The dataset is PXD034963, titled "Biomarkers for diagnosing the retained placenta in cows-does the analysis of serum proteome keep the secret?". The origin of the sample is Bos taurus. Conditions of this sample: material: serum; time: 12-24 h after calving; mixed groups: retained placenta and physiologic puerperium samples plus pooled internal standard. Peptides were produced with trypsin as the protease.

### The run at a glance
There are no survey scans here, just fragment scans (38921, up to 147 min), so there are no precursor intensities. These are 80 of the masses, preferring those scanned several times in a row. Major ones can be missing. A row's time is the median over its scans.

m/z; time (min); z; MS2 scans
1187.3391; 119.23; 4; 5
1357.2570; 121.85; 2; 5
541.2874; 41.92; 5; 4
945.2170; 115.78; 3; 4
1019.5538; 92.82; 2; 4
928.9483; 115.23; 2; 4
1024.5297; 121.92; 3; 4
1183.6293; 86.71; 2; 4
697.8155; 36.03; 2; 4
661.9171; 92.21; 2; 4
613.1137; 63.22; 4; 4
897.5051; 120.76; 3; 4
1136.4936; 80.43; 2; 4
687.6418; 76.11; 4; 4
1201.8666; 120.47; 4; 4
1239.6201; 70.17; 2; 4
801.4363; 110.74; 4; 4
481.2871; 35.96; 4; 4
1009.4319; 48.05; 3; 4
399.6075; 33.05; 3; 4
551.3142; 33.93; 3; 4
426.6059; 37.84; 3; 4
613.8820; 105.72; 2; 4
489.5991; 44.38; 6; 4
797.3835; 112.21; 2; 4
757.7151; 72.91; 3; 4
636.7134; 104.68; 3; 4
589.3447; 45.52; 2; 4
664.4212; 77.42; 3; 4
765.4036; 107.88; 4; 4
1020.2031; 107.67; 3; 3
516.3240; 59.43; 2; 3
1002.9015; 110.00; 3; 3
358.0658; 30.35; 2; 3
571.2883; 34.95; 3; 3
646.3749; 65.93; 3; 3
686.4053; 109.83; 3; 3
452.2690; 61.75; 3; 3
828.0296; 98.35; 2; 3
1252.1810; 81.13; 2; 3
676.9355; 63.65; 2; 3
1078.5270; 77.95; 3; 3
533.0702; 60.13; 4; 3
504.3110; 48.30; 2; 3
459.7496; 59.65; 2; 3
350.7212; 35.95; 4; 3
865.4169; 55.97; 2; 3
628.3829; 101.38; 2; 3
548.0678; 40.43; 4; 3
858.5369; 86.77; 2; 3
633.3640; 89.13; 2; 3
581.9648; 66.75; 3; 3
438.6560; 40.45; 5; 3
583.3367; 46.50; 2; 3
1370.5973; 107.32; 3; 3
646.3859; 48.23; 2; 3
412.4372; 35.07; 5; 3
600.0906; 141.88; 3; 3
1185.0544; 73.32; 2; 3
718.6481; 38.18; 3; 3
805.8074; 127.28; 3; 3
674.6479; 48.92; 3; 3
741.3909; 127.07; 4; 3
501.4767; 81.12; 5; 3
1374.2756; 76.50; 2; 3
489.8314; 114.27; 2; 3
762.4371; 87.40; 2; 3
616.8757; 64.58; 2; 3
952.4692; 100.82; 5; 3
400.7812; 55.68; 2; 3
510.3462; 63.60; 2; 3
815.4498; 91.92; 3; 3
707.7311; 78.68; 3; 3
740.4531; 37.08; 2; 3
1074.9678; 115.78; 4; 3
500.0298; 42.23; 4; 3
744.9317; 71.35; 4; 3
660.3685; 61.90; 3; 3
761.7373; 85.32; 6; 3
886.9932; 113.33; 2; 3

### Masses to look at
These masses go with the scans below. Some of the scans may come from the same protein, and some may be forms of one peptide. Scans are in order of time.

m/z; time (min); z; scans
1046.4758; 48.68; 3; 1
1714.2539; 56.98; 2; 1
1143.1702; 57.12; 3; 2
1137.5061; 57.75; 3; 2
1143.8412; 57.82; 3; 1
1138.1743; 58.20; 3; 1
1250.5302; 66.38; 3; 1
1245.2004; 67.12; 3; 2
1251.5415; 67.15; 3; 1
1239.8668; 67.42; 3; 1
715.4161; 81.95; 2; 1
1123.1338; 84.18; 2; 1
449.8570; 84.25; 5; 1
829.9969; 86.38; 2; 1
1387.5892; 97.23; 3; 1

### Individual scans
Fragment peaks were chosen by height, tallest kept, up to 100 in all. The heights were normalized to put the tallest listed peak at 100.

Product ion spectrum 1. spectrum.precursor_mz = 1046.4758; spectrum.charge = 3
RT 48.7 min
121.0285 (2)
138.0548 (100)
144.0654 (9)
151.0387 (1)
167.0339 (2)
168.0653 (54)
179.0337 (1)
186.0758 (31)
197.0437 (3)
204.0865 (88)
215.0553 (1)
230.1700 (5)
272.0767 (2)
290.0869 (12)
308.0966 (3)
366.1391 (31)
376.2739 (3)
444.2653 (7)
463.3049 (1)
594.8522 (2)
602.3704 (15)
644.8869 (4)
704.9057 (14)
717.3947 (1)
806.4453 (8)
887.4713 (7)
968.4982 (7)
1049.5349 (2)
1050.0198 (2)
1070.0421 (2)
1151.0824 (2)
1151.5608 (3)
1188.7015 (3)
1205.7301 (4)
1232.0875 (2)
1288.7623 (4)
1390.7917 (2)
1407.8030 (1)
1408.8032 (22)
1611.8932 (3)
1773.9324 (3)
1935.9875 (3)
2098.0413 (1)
Peak annotations: HexNAc fragment oxonium at 138.0548 | HexNAc fragment oxonium at 144.0654 | HexNAc-2H2O oxonium at 168.0653 | HexNAc-H2O oxonium at 186.0758 | HexNAc oxonium at 204.0865 | tag ion at 230.1700 | NeuGc-H2O oxonium at 290.0869 | NeuGc oxonium at 308.0966 | HexHexNAc oxonium at 366.1391 | y1 at 376.2739 | y2 at 463.3049 | Y1++ at 704.9057 | Y2++ at 806.4453 | Y3++ at 887.4713 | Y4++ at 968.4982 | Y5++ at 1049.5349 | Y0 at 1205.7301 | Y1 at 1408.8032 | Y2 at 1611.8932 | Y3 at 1773.9324 | Y4 at 1935.9875 | Y5 at 2098.0413
Plausible peptides:
- (tmt)-QN(HexNAc4Hex5NeuGc1)GTLSK(tmt) isolated at M+2 [90%]

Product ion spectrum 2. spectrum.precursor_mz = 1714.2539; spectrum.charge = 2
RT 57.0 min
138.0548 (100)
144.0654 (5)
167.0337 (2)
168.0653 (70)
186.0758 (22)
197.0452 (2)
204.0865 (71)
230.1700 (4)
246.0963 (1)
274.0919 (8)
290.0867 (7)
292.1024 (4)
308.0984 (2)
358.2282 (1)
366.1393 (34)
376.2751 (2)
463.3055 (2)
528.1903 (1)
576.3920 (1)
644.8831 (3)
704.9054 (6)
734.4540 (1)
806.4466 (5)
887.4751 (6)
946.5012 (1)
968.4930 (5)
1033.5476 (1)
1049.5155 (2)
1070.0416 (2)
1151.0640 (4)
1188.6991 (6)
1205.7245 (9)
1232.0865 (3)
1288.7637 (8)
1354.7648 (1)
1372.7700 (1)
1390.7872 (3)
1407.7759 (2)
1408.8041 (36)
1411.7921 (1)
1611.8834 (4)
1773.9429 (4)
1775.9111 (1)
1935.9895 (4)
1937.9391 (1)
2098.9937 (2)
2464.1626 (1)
Peak annotations: HexNAc fragment oxonium at 138.0548 | HexNAc fragment oxonium at 144.0654 | HexNAc-2H2O oxonium at 168.0653 | HexNAc-H2O oxonium at 186.0758 | HexNAc oxonium at 204.0865 | tag ion at 230.1700 | NeuAc-H2O oxonium at 274.0919 | NeuGc-H2O oxonium at 290.0867 | NeuAc oxonium at 292.1024 | NeuGc oxonium at 308.0984 | b1 at 358.2282 | HexHexNAc oxonium at 366.1393 | y1 at 376.2751 | y2 at 463.3055 | Hex2HexNAc oxonium at 528.1903 | y3 at 576.3920 | Y1++ at 704.9054 | y5 at 734.4540 | Y2++ at 806.4466 | Y3++ at 887.4751 | Y4++ at 968.4930 | Y5++ at 1049.5155 | Y0 at 1205.7245 | Y1 at 1408.8041 | Y2 at 1611.8834 | Y3 at 1773.9429 | Y4 at 1935.9895
Plausible peptides:
- (tmt)-QN(HexNAc4Hex5NeuAc1NeuGc1)GTLSK(tmt) isolated at M+1 [90%]

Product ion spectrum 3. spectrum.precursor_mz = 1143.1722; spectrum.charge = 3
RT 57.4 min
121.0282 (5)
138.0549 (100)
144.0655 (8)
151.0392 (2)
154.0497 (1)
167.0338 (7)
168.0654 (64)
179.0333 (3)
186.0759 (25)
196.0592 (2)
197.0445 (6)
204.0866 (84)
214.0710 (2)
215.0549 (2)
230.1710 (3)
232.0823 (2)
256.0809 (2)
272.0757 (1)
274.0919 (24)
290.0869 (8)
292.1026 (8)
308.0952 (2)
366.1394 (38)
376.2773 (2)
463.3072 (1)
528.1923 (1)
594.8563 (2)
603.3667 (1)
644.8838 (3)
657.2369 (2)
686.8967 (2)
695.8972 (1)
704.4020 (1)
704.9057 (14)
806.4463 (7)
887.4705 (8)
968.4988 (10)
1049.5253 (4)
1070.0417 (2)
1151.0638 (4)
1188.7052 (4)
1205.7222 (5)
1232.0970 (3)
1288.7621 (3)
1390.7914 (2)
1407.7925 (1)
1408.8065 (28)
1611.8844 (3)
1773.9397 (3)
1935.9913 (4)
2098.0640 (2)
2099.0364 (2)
Peak annotations: HexNAc fragment oxonium at 138.0549 | HexNAc fragment oxonium at 144.0655 | HexNAc-2H2O oxonium at 168.0654 | HexNAc-H2O oxonium at 186.0759 | HexNAc oxonium at 204.0866 | tag ion at 230.1710 | NeuAc-H2O oxonium at 274.0919 | NeuGc-H2O oxonium at 290.0869 | NeuAc oxonium at 292.1026 | NeuGc oxonium at 308.0952 | HexHexNAc oxonium at 366.1394 | y1 at 376.2773 | y2 at 463.3072 | Hex2HexNAc oxonium at 528.1923 | Y0++ at 603.3667 | HexHexNAcNeuAc oxonium at 657.2369 | Y1++ at 704.9057 | Y2++ at 806.4463 | Y3++ at 887.4705 | Y4++ at 968.4988 | Y5++ at 1049.5253 | Y0 at 1205.7222 | Y1 at 1408.8065 | Y2 at 1611.8844 | Y3 at 1773.9397 | Y4 at 1935.9913 | Y5 at 2098.0640
Plausible peptides:
- (tmt)-QN(HexNAc4Hex5NeuAc1NeuGc1)GTLSK(tmt) isolated at M+1 [90%]

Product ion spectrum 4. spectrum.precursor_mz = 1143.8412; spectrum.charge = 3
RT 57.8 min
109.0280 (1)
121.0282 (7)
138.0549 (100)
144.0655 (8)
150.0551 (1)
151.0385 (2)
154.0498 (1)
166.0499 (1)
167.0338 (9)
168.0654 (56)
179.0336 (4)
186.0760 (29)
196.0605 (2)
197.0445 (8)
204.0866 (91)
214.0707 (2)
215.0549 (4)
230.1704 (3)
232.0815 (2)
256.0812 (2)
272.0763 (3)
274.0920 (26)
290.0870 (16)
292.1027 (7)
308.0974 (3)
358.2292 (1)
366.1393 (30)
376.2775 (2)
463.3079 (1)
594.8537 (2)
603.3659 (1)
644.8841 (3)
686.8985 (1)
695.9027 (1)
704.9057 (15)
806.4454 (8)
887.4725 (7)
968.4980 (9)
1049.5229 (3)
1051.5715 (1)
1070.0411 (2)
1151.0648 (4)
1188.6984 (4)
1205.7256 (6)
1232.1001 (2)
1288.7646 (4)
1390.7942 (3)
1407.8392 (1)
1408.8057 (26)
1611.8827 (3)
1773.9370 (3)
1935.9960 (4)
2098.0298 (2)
Peak annotations: HexNAc fragment oxonium at 138.0549 | HexNAc fragment oxonium at 144.0655 | HexNAc-2H2O oxonium at 168.0654 | HexNAc-H2O oxonium at 186.0760 | HexNAc oxonium at 204.0866 | tag ion at 230.1704 | b1 at 358.2292 | HexHexNAc oxonium at 366.1393 | y1 at 376.2775 | y2 at 463.3079 | Y0++ at 603.3659 | Y1++ at 704.9057 | Y2++ at 806.4454 | Y3++ at 887.4725 | Y4++ at 968.4980 | Y5++ at 1049.5229 | Y0 at 1205.7256 | Y1 at 1408.8057 | Y2 at 1611.8827 | Y3 at 1773.9370 | Y4 at 1935.9960 | Y5 at 2098.0298
Plausible peptides:
- (tmt)-QNGTLSK(tmt) carrying about 2223 Da of N-glycan of unsettled composition, taking the precursor as the M+1 isotope peak [90%]

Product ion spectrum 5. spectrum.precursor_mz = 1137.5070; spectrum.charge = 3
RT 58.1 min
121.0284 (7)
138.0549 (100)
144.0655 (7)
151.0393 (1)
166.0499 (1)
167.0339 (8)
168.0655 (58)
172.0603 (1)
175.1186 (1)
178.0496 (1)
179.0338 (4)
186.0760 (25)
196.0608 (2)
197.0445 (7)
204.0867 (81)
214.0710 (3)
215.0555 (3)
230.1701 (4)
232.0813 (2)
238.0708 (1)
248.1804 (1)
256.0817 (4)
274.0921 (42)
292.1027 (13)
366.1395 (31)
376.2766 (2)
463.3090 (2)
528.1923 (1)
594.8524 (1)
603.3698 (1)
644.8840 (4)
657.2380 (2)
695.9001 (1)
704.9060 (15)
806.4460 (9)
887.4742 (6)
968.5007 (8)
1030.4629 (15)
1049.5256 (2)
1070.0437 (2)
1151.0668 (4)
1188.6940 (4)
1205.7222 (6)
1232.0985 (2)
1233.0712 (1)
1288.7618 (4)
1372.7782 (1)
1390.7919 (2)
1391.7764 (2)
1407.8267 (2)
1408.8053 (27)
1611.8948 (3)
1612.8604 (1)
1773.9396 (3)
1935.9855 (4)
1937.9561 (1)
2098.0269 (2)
Peak annotations: HexNAc fragment oxonium at 138.0549 | HexNAc fragment oxonium at 144.0655 | HexNAc-2H2O oxonium at 168.0655 | HexNAc-H2O oxonium at 186.0760 | HexNAc oxonium at 204.0867 | tag ion at 230.1701 | NeuAc-H2O oxonium at 274.0921 | NeuAc oxonium at 292.1027 | HexHexNAc oxonium at 366.1395 | y1 at 376.2766 | y2 at 463.3090 | Hex2HexNAc oxonium at 528.1923 | Y0++ at 603.3698 | HexHexNAcNeuAc oxonium at 657.2380 | Y1++ at 704.9060 | Y2++ at 806.4460 | Y3++ at 887.4742 | Y4++ at 968.5007 | Y5++ at 1049.5256 | Y0 at 1205.7222 | Y1 at 1408.8053 | Y2 at 1611.8948 | Y3 at 1773.9396 | Y4 at 1935.9855 | Y5 at 2098.0269
Plausible peptides:
- (tmt)-QN(HexNAc4Hex5NeuAc2)GTLSK(tmt) [90%]

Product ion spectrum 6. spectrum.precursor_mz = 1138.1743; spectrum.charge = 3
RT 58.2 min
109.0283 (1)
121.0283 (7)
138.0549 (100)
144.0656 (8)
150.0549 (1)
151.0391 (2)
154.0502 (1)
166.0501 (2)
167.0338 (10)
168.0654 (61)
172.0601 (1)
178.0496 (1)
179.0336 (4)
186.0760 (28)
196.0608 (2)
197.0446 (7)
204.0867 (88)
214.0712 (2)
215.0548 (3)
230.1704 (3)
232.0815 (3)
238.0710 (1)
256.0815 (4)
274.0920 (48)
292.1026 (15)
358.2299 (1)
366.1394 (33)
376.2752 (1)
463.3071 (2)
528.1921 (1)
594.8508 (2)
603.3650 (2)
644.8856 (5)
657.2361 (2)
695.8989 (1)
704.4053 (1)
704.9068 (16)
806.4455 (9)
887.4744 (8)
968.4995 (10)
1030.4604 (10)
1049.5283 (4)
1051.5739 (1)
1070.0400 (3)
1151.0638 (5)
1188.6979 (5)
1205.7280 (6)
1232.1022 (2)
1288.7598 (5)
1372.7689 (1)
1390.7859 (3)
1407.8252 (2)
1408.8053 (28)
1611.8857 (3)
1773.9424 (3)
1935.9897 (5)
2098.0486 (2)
Peak annotations: HexNAc fragment oxonium at 138.0549 | HexNAc fragment oxonium at 144.0656 | HexNAc-2H2O oxonium at 168.0654 | HexNAc-H2O oxonium at 186.0760 | HexNAc oxonium at 204.0867 | tag ion at 230.1704 | NeuAc-H2O oxonium at 274.0920 | NeuAc oxonium at 292.1026 | b1 at 358.2299 | HexHexNAc oxonium at 366.1394 | y1 at 376.2752 | y2 at 463.3071 | Hex2HexNAc oxonium at 528.1921 | Y0++ at 603.3650 | HexHexNAcNeuAc oxonium at 657.2361 | Y1++ at 704.9068 | Y2++ at 806.4455 | Y3++ at 887.4744 | Y4++ at 968.4995 | Y5++ at 1049.5283 | Y0 at 1205.7280 | Y1 at 1408.8053 | Y2 at 1611.8857 | Y3 at 1773.9424 | Y4 at 1935.9897 | Y5 at 2098.0486
Plausible peptides:
- (tmt)-QN(HexNAc4Hex5NeuAc2)GTLSK(tmt) isolated at M+2 [90%]

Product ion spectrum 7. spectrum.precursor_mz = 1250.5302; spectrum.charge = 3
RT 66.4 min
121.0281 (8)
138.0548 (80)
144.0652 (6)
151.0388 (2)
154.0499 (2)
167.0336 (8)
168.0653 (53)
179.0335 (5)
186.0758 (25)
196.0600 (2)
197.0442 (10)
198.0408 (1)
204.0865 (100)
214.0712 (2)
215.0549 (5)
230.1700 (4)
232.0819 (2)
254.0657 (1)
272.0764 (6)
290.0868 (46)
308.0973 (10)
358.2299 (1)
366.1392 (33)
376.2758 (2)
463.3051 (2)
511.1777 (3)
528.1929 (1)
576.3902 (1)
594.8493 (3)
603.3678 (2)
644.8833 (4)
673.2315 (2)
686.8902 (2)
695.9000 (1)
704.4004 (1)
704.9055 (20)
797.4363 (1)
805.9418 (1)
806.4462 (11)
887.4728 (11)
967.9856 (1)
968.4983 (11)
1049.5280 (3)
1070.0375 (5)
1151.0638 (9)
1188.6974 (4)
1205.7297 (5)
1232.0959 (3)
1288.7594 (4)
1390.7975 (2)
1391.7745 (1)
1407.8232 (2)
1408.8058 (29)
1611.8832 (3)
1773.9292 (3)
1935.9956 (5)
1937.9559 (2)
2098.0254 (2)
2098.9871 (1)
Peak annotations: HexNAc fragment oxonium at 138.0548 | HexNAc fragment oxonium at 144.0652 | HexNAc-2H2O oxonium at 168.0653 | HexNAc-H2O oxonium at 186.0758 | HexNAc oxonium at 204.0865 | tag ion at 230.1700 | NeuGc-H2O oxonium at 290.0868 | NeuGc oxonium at 308.0973 | b1 at 358.2299 | HexHexNAc oxonium at 366.1392 | y1 at 376.2758 | y2 at 463.3051 | Hex2HexNAc oxonium at 528.1929 | y3 at 576.3902 | Y0++ at 603.3678 | Y1++ at 704.9055 | Y2++ at 806.4462 | Y3++ at 887.4728 | Y4++ at 968.4983 | Y5++ at 1049.5280 | Y0 at 1205.7297 | Y1 at 1408.8058 | Y2 at 1611.8832 | Y3 at 1773.9292 | Y4 at 1935.9956 | Y5 at 2098.0254
Plausible peptides:
- (tmt)-QN(HexNAc4Hex5NeuGc3)GTLSK(tmt) [90%]

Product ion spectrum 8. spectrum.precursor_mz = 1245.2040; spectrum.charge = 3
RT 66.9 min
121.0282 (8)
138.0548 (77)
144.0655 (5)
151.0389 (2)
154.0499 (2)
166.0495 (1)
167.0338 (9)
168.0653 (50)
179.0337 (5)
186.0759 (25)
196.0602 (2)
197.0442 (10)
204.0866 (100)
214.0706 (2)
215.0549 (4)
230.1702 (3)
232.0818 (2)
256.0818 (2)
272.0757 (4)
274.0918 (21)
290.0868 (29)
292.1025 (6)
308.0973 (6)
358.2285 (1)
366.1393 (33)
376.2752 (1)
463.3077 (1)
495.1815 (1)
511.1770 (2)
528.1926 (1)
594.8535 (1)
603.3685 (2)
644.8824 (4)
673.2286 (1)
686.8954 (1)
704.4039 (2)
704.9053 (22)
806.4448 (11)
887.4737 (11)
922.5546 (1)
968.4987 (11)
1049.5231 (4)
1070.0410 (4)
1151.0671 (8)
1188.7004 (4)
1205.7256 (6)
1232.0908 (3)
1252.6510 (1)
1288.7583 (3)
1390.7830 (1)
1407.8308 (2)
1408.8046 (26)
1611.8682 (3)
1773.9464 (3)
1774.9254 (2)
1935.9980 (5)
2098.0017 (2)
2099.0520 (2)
Peak annotations: HexNAc fragment oxonium at 138.0548 | HexNAc fragment oxonium at 144.0655 | HexNAc-2H2O oxonium at 168.0653 | HexNAc-H2O oxonium at 186.0759 | HexNAc oxonium at 204.0866 | tag ion at 230.1702 | NeuAc-H2O oxonium at 274.0918 | NeuGc-H2O oxonium at 290.0868 | NeuAc oxonium at 292.1025 | NeuGc oxonium at 308.0973 | b1 at 358.2285 | HexHexNAc oxonium at 366.1393 | y1 at 376.2752 | y2 at 463.3077 | Hex2HexNAc oxonium at 528.1926 | Y0++ at 603.3685 | Y1++ at 704.9053 | Y2++ at 806.4448 | Y3++ at 887.4737 | Y4++ at 968.4987 | Y5++ at 1049.5231 | Y0 at 1205.7256 | Y1 at 1408.8046 | Y2 at 1611.8682 | Y3 at 1773.9464 | Y4 at 1935.9980 | Y5 at 2098.0017
Plausible peptides:
- (tmt)-QN(HexNAc4Hex5NeuAc1NeuGc2)GTLSK(tmt) [90%]

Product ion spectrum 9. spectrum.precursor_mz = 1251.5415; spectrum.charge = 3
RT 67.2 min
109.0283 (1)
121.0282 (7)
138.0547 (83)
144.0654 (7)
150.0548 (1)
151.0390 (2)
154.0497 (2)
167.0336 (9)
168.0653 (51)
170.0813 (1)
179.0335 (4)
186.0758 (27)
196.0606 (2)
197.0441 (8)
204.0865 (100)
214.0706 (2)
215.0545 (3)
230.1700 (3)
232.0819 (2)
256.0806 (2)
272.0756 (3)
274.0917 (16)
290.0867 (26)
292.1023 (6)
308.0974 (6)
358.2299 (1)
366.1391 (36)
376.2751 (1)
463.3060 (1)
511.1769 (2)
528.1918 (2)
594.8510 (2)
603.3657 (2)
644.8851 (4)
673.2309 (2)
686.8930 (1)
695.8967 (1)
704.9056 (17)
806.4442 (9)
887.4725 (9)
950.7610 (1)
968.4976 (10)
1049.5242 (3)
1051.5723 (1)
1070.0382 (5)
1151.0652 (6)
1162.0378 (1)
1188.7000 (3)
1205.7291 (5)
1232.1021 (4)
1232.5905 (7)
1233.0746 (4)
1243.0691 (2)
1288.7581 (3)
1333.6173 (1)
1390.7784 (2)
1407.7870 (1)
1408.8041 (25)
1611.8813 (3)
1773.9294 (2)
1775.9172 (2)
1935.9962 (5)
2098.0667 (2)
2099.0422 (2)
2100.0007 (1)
Peak annotations: HexNAc fragment oxonium at 138.0547 | HexNAc fragment oxonium at 144.0654 | HexNAc-2H2O oxonium at 168.0653 | HexNAc-H2O oxonium at 186.0758 | HexNAc oxonium at 204.0865 | tag ion at 230.1700 | NeuAc-H2O oxonium at 274.0917 | NeuGc-H2O oxonium at 290.0867 | NeuAc oxonium at 292.1023 | NeuGc oxonium at 308.0974 | b1 at 358.2299 | HexHexNAc oxonium at 366.1391 | y1 at 376.2751 | y2 at 463.3060 | Hex2HexNAc oxonium at 528.1918 | Y0++ at 603.3657 | Y1++ at 704.9056 | Y2++ at 806.4442 | Y3++ at 887.4725 | Y4++ at 968.4976 | Y5++ at 1049.5242 | Y0 at 1205.7291 | Y1 at 1408.8041 | Y2 at 1611.8813 | Y3 at 1773.9294 | Y4 at 1935.9962 | Y5 at 2098.0667
Plausible peptides:
- (tmt)-QN(HexNAc4Hex7NeuAc1NeuGc1)GTLSK(tmt) isolated at M+2 [90%]

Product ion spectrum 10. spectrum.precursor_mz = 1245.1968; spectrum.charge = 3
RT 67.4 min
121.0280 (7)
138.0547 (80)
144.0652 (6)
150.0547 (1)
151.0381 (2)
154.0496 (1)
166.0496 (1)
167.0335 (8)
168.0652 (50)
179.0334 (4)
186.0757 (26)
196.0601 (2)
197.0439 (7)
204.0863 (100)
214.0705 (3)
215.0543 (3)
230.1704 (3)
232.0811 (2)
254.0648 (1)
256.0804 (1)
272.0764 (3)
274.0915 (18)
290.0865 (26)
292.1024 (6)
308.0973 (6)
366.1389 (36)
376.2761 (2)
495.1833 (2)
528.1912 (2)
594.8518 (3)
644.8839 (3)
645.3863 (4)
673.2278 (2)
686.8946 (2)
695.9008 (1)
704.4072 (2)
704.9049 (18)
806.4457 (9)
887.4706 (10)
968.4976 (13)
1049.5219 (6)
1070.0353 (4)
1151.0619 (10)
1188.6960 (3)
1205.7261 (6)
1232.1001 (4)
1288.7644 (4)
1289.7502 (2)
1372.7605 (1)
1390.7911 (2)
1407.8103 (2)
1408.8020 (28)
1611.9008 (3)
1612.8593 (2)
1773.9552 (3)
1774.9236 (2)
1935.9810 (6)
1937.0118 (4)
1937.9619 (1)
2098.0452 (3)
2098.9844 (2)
Peak annotations: none
Plausible peptides: no reliable match

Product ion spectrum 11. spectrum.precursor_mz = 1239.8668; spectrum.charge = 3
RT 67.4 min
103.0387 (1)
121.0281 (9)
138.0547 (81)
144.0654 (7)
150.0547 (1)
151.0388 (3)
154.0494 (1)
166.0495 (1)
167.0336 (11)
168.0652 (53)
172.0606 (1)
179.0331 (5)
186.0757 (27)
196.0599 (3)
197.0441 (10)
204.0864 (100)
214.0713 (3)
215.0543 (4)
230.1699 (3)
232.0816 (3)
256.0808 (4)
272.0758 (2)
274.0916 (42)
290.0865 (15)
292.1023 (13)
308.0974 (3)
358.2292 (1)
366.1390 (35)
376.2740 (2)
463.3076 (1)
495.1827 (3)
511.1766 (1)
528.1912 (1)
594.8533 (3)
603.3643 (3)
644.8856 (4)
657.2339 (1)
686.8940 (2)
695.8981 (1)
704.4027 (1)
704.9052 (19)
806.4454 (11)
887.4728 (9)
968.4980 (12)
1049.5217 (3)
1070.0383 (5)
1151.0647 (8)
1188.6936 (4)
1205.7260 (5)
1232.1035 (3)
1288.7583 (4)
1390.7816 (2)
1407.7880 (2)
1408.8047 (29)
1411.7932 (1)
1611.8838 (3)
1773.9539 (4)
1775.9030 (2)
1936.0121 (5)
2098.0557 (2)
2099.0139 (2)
Peak annotations: HexNAc fragment oxonium at 138.0547 | HexNAc fragment oxonium at 144.0654 | HexNAc-2H2O oxonium at 168.0652 | HexNAc-H2O oxonium at 186.0757 | HexNAc oxonium at 204.0864 | tag ion at 230.1699 | NeuAc-H2O oxonium at 274.0916 | NeuGc-H2O oxonium at 290.0865 | NeuAc oxonium at 292.1023 | NeuGc oxonium at 308.0974 | b1 at 358.2292 | HexHexNAc oxonium at 366.1390 | y1 at 376.2740 | y2 at 463.3076 | Hex2HexNAc oxonium at 528.1912 | Y0++ at 603.3643 | HexHexNAcNeuAc oxonium at 657.2339 | Y1++ at 704.9052 | Y2++ at 806.4454 | Y3++ at 887.4728 | Y4++ at 968.4980 | Y5++ at 1049.5217 | Y0 at 1205.7260 | Y1 at 1408.8047 | Y2 at 1611.8838 | Y3 at 1773.9539 | Y4 at 1936.0121 | Y5 at 2098.0557
Plausible peptides:
- (tmt)-QN(HexNAc4Hex5NeuAc2NeuGc1)GTLSK(tmt) [90%]

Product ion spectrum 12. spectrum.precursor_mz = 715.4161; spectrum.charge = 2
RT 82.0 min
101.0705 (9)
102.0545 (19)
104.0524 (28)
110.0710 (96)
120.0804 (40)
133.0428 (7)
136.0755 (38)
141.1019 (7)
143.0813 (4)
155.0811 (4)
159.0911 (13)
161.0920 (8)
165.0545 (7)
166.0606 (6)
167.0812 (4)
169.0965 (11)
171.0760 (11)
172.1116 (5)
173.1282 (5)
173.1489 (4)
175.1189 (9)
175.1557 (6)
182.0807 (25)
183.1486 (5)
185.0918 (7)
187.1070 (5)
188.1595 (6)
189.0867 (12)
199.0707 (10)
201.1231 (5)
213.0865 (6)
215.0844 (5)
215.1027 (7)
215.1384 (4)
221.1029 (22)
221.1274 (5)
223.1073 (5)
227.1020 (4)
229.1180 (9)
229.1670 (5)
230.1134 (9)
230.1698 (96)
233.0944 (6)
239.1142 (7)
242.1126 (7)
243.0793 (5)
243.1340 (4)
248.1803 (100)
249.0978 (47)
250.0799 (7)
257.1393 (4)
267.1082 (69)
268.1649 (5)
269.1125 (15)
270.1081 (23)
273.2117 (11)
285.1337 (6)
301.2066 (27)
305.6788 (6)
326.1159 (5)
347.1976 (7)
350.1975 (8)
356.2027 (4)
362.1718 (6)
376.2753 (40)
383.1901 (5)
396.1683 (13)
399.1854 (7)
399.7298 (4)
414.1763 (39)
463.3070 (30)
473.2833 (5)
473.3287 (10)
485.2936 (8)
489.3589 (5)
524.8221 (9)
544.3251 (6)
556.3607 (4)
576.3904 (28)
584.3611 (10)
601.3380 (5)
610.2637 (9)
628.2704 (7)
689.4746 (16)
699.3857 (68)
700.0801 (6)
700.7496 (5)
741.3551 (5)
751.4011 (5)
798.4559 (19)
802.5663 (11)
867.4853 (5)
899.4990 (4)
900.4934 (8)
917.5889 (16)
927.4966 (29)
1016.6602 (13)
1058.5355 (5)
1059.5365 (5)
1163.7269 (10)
Peak annotations: a1 at 102.0545 | imm. H at 110.0710 | imm. F at 120.0804 | tag ion at 230.1698 | a2 at 239.1142 | b2-H2O at 249.0978 | b2 at 267.1082 | b6-H2O++ at 362.1718 | y1 at 376.2753 | b3-H2O at 396.1683 | b3 at 414.1763 | y2 at 463.3070 | y3 at 576.3904 | b5-H2O at 610.2637 | b5 at 628.2704 | y4 at 689.4746 | b6 at 741.3551 | y5 at 802.5663 | y6 at 917.5889 | y7 at 1016.6602 | y8 at 1163.7269
Plausible peptides:
- EHFVDLLLSK(tmt) [99%]

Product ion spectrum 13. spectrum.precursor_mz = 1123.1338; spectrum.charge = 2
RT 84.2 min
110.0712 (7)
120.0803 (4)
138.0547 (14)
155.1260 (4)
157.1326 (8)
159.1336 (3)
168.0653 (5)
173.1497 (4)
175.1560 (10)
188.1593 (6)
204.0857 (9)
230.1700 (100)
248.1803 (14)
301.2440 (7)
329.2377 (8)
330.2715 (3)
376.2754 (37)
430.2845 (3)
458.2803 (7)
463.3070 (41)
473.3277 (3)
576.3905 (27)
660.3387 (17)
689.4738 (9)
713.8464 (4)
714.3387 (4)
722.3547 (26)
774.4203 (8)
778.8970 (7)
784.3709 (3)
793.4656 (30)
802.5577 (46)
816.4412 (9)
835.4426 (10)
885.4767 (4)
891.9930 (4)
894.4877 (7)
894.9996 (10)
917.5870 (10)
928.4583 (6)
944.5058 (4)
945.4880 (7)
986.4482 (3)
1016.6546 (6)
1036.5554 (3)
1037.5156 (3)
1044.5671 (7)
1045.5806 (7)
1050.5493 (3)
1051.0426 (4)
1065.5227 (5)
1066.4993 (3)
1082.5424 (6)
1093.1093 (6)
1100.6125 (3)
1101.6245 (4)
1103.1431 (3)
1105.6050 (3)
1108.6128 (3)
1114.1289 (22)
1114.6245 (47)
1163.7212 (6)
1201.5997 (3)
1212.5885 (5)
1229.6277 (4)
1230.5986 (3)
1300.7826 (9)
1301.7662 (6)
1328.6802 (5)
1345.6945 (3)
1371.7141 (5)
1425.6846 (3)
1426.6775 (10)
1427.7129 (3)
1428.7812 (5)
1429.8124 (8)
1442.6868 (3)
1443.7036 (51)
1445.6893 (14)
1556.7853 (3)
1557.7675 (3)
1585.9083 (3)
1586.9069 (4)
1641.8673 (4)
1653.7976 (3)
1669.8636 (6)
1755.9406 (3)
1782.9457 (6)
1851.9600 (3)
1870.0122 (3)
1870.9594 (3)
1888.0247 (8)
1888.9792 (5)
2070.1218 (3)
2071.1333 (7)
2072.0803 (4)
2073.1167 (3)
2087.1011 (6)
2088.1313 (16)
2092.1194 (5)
Compared with scan 12, the neutral mass is about 815.44 Da heavier. Shared peaks include that scan's y1, y2, y3, y4, y5, y6, y7 and y8. Shifted by that mass: that scan's b2 to 1082.5424 (b7 here), b5 to 1443.7036 (b10 here), b6 to 1556.7853 (b11 here).
Peak annotations: imm. H at 110.0712 | imm. F at 120.0803 | tag ion at 230.1700 | a1 at 301.2440 | b1 at 329.2377 | y1 at 376.2754 | a2 at 430.2845 | b2 at 458.2803 | y2 at 463.3070 | y3 at 576.3905 | b4 at 660.3387 | y4 at 689.4738 | b10-NH3++ at 713.8464 | b10++ at 722.3547 | b11++ at 778.8970 | y11++ at 793.4656 | y5 at 802.5577 | b5 at 816.4412 | b12++ at 835.4426 | y13++ at 894.4877 | y6 at 917.5870 | b6-NH3 at 928.4583 | b6 at 945.4880 | y7 at 1016.6546 | b7-NH3 at 1065.5227 | b7 at 1082.5424 | prec-H2O++ at 1114.1289 | prec-NH3++ at 1114.6245 | y8 at 1163.7212 | b8-NH3 at 1212.5885 | y9 at 1300.7826 | b9 at 1328.6802 | b10-H2O at 1425.6846 | b10-NH3 at 1426.6775 | y10 at 1429.8124 | b10 at 1443.7036 | b11 at 1556.7853 | y11 at 1585.9083 | y11 isotope at 1586.9069 | a12 at 1641.8673 | b12 at 1669.8636 | b13 at 1782.9457 | b14-H2O at 1851.9600
Plausible peptides:
- (tmt)-VESDREHFVDLLLSK(tmt) [99%]

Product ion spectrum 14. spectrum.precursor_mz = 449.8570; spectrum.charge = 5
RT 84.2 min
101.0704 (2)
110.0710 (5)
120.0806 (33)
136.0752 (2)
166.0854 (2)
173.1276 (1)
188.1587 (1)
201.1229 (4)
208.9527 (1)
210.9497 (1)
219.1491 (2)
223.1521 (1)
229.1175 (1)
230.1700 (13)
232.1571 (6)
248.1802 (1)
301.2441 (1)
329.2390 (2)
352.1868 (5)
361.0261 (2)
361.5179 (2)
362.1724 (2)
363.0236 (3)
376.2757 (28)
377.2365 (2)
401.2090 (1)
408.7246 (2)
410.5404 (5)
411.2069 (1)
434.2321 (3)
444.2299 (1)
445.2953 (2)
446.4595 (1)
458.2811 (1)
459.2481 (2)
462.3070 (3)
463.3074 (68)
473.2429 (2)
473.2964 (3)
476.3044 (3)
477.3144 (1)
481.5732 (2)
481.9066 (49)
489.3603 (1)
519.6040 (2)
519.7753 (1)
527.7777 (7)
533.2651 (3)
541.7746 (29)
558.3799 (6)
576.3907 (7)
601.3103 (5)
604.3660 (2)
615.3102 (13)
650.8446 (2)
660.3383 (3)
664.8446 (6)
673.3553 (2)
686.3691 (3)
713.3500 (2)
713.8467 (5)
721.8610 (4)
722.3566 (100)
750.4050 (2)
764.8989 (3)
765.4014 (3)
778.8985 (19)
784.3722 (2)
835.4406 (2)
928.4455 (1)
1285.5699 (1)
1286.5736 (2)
The same neutral mass as scan 13, in a different charge state and at about the same time. Recurring here: scan 13's b2, b4, b10++, b11++, b12++, y1, y2 and y3.
Peak annotations: imm. H at 110.0710 | imm. F at 120.0806 | internal LS-CO at 173.1276 | internal LS at 201.1229 | y2-H2O++ at 223.1521 | internal DL at 229.1175 | tag ion at 230.1700 | y2++ at 232.1571 | a1 at 301.2441 | b1 at 329.2390 | b7+++ at 361.5179 | internal FVD at 362.1724 | y1 at 376.2757 | b5++ at 408.7246 | b8+++ at 410.5404 | y2-H2O at 445.2953 | b2 at 458.2811 | y2 at 463.3074 | b6++ at 473.2429 | b10+++ at 481.9066 | b11+++ at 519.6040 | b7-NH3++ at 533.2651 | b7++ at 541.7746 | y3-H2O at 558.3799 | y3 at 576.3907 | b8++ at 615.3102 | b4 at 660.3383 | b9++ at 664.8446 | b10-H2O++ at 713.3500 | b10-NH3++ at 713.8467 | b10++ at 722.3566 | b11++ at 778.8985 | b12++ at 835.4406
Plausible peptides:
- (tmt)-VESDREHFVDLLLSK(tmt) [99%]

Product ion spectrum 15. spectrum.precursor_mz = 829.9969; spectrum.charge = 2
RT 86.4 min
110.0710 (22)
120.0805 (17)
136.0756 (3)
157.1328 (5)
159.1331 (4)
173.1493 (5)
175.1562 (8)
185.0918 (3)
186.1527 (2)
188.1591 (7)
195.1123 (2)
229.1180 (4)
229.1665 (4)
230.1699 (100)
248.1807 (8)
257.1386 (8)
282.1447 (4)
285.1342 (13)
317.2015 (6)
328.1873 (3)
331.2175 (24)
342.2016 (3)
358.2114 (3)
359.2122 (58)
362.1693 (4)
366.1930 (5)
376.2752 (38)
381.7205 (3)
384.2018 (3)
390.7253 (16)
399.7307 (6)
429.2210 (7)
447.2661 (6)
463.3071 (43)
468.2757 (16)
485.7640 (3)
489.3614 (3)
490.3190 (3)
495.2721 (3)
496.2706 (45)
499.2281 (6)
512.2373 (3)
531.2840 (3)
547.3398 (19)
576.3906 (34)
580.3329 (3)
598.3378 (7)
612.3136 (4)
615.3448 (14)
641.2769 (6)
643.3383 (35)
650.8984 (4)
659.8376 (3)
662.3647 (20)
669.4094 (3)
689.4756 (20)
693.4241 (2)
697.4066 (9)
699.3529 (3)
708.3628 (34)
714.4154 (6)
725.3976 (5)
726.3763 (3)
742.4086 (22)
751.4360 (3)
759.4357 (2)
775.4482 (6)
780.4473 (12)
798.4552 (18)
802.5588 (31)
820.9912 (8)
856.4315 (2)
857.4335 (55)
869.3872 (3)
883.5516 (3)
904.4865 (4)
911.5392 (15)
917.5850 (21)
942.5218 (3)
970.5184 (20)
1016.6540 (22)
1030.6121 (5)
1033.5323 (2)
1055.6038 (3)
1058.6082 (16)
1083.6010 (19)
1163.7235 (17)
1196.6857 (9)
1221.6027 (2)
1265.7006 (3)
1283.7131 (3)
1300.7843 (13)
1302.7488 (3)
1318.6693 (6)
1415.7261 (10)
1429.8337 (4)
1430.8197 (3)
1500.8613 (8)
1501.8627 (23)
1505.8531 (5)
Compared with scan 12, this peptide measures about 229.16 Da heavier. The peaks in common include scan 12's y1, y2, y3, y4, y5, y6, y7 and y8. Shifted by that mass: scan 12's b2 to 496.2706, b3 to 643.3383, b5 to 857.4335, b6 to 970.5184.
Peak annotations: imm. H at 110.0710 | imm. F at 120.0805 | internal DL at 229.1180 | tag ion at 230.1699 | internal HF-CO at 257.1386 | internal HF at 285.1342 | internal VDL at 328.1873 | a1 at 331.2175 | internal DLL at 342.2016 | b1 at 359.2122 | internal FVD at 362.1693 | y1 at 376.2752 | internal HFV at 384.2018 | b5++ at 429.2210 | y2 at 463.3071 | a2 at 468.2757 | b6++ at 485.7640 | b2 at 496.2706 | internal HFVD at 499.2281 | y3 at 576.3906 | a3 at 615.3448 | b3 at 643.3383 | y9++ at 650.8984 | y4 at 689.4756 | a4 at 714.4154 | b4 at 742.4086 | y5 at 802.5588 | prec-H2O++ at 820.9912 | b5 at 857.4335 | y6 at 917.5850 | a6 at 942.5218 | b6 at 970.5184 | y7 at 1016.6540 | a7 at 1055.6038 | b7 at 1083.6010 | y8 at 1163.7235 | b8 at 1196.6857 | b9-H2O at 1265.7006 | b9 at 1283.7131 | y9 at 1300.7843
Plausible peptides:
- (tmt)-EHFVDLLLSK(tmt) [99%]

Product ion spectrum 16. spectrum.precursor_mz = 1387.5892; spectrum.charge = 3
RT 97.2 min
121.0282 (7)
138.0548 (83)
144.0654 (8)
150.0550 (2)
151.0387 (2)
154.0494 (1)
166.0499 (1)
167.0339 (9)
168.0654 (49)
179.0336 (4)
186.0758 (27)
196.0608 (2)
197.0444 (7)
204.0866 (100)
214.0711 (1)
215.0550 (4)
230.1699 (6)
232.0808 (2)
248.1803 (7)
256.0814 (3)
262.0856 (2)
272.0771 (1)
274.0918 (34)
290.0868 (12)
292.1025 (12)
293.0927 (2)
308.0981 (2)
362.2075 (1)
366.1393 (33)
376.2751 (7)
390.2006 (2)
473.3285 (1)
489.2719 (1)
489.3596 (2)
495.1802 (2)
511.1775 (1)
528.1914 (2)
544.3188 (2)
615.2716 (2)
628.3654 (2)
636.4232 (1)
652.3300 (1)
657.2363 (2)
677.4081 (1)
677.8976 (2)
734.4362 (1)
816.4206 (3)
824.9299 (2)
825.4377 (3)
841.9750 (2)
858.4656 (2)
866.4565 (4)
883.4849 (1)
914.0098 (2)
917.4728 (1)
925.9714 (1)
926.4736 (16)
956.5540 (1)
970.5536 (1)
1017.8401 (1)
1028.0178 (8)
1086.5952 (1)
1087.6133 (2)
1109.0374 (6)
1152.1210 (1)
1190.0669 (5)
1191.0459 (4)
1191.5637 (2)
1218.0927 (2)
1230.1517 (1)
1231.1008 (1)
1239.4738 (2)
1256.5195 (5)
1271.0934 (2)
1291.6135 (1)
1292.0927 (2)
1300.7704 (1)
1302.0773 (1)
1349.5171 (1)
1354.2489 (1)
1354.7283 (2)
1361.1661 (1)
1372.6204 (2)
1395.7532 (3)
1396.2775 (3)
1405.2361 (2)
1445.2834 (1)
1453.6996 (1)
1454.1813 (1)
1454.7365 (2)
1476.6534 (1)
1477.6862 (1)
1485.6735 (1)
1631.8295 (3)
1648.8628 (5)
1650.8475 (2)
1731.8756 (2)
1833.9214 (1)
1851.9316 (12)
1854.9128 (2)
Peak annotations: HexNAc fragment oxonium at 138.0548 | HexNAc fragment oxonium at 144.0654 | HexNAc-2H2O oxonium at 168.0654 | HexNAc-H2O oxonium at 186.0758 | HexNAc oxonium at 204.0866 | tag ion at 230.1699 | NeuAc-H2O oxonium at 274.0918 | NeuGc-H2O oxonium at 290.0868 | NeuAc oxonium at 292.1025 | NeuGc oxonium at 308.0981 | a1 at 362.2075 | HexHexNAc oxonium at 366.1393 | y1 at 376.2751 | b1 at 390.2006 | b2 at 489.2719 | y2 at 489.3596 | Hex2HexNAc oxonium at 528.1914 | y3 at 636.4232 | b3 at 652.3300 | HexHexNAcNeuAc oxonium at 657.2363 | Y0++ at 824.9299 | Y0++ isotope at 825.4377 | y5-NH3 at 866.4565 | y5 at 883.4849 | Y1++ at 926.4736 | Y2++ at 1028.0178 | Y3++ at 1109.0374 | Y4++ at 1190.0669 | Y5++ at 1271.0934 | Y0 at 1648.8628 | Y1 at 1851.9316
Plausible peptides:
- (tmt)-C(cam)VYNC(cam)SFIK(tmt) carrying about 2512 Da of N-glycan of unsettled composition [90%]

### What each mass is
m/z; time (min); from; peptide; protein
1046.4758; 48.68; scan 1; (tmt)-QN(HexNAc4Hex5NeuGc1)GTLSK(tmt) isolated at M+2; ORM1
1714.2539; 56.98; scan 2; (tmt)-QN(HexNAc4Hex5NeuAc1NeuGc1)GTLSK(tmt) isolated at M+1; ORM1
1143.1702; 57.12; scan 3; (tmt)-QN(HexNAc4Hex5NeuAc1NeuGc1)GTLSK(tmt) isolated at M+1; ORM1
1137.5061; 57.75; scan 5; (tmt)-QN(HexNAc4Hex5NeuAc2)GTLSK(tmt); ORM1
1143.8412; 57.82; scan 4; (tmt)-QNGTLSK(tmt) with an N-glycan of about 2223 Da, composition not settled, taking the precursor as the M+1 isotope peak; ORM1
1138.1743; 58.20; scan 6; (tmt)-QN(HexNAc4Hex5NeuAc2)GTLSK(tmt) isolated at M+2; ORM1
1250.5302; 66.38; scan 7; (tmt)-QN(HexNAc4Hex5NeuGc3)GTLSK(tmt); ORM1
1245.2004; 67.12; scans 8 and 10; (tmt)-QN(HexNAc4Hex5NeuAc1NeuGc2)GTLSK(tmt); ORM1
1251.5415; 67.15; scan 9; (tmt)-QN(HexNAc4Hex7NeuAc1NeuGc1)GTLSK(tmt) isolated at M+2; ORM1
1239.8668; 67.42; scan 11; (tmt)-QN(HexNAc4Hex5NeuAc2NeuGc1)GTLSK(tmt); ORM1
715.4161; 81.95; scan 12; EHFVDLLLSK(tmt); ORM1
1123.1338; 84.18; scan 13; (tmt)-VESDREHFVDLLLSK(tmt); ORM1
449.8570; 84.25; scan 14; (tmt)-VESDREHFVDLLLSK(tmt); ORM1
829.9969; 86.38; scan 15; (tmt)-EHFVDLLLSK(tmt); ORM1
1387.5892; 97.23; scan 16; (tmt)-C(cam)VYNC(cam)SFIK(tmt) plus an N-glycan near 2512 Da; its composition is open; ORM1

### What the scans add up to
- Scans 1, 2, 3, 4, 5, 6, 7, 8, 9, 11, 12, 13, 14, 15 and 16: 4 peptides of Alpha-1-acid glycoprotein (ORM1, Q3SZR3). These scans cover residues 91-99 and 103-124 of its 202 residues.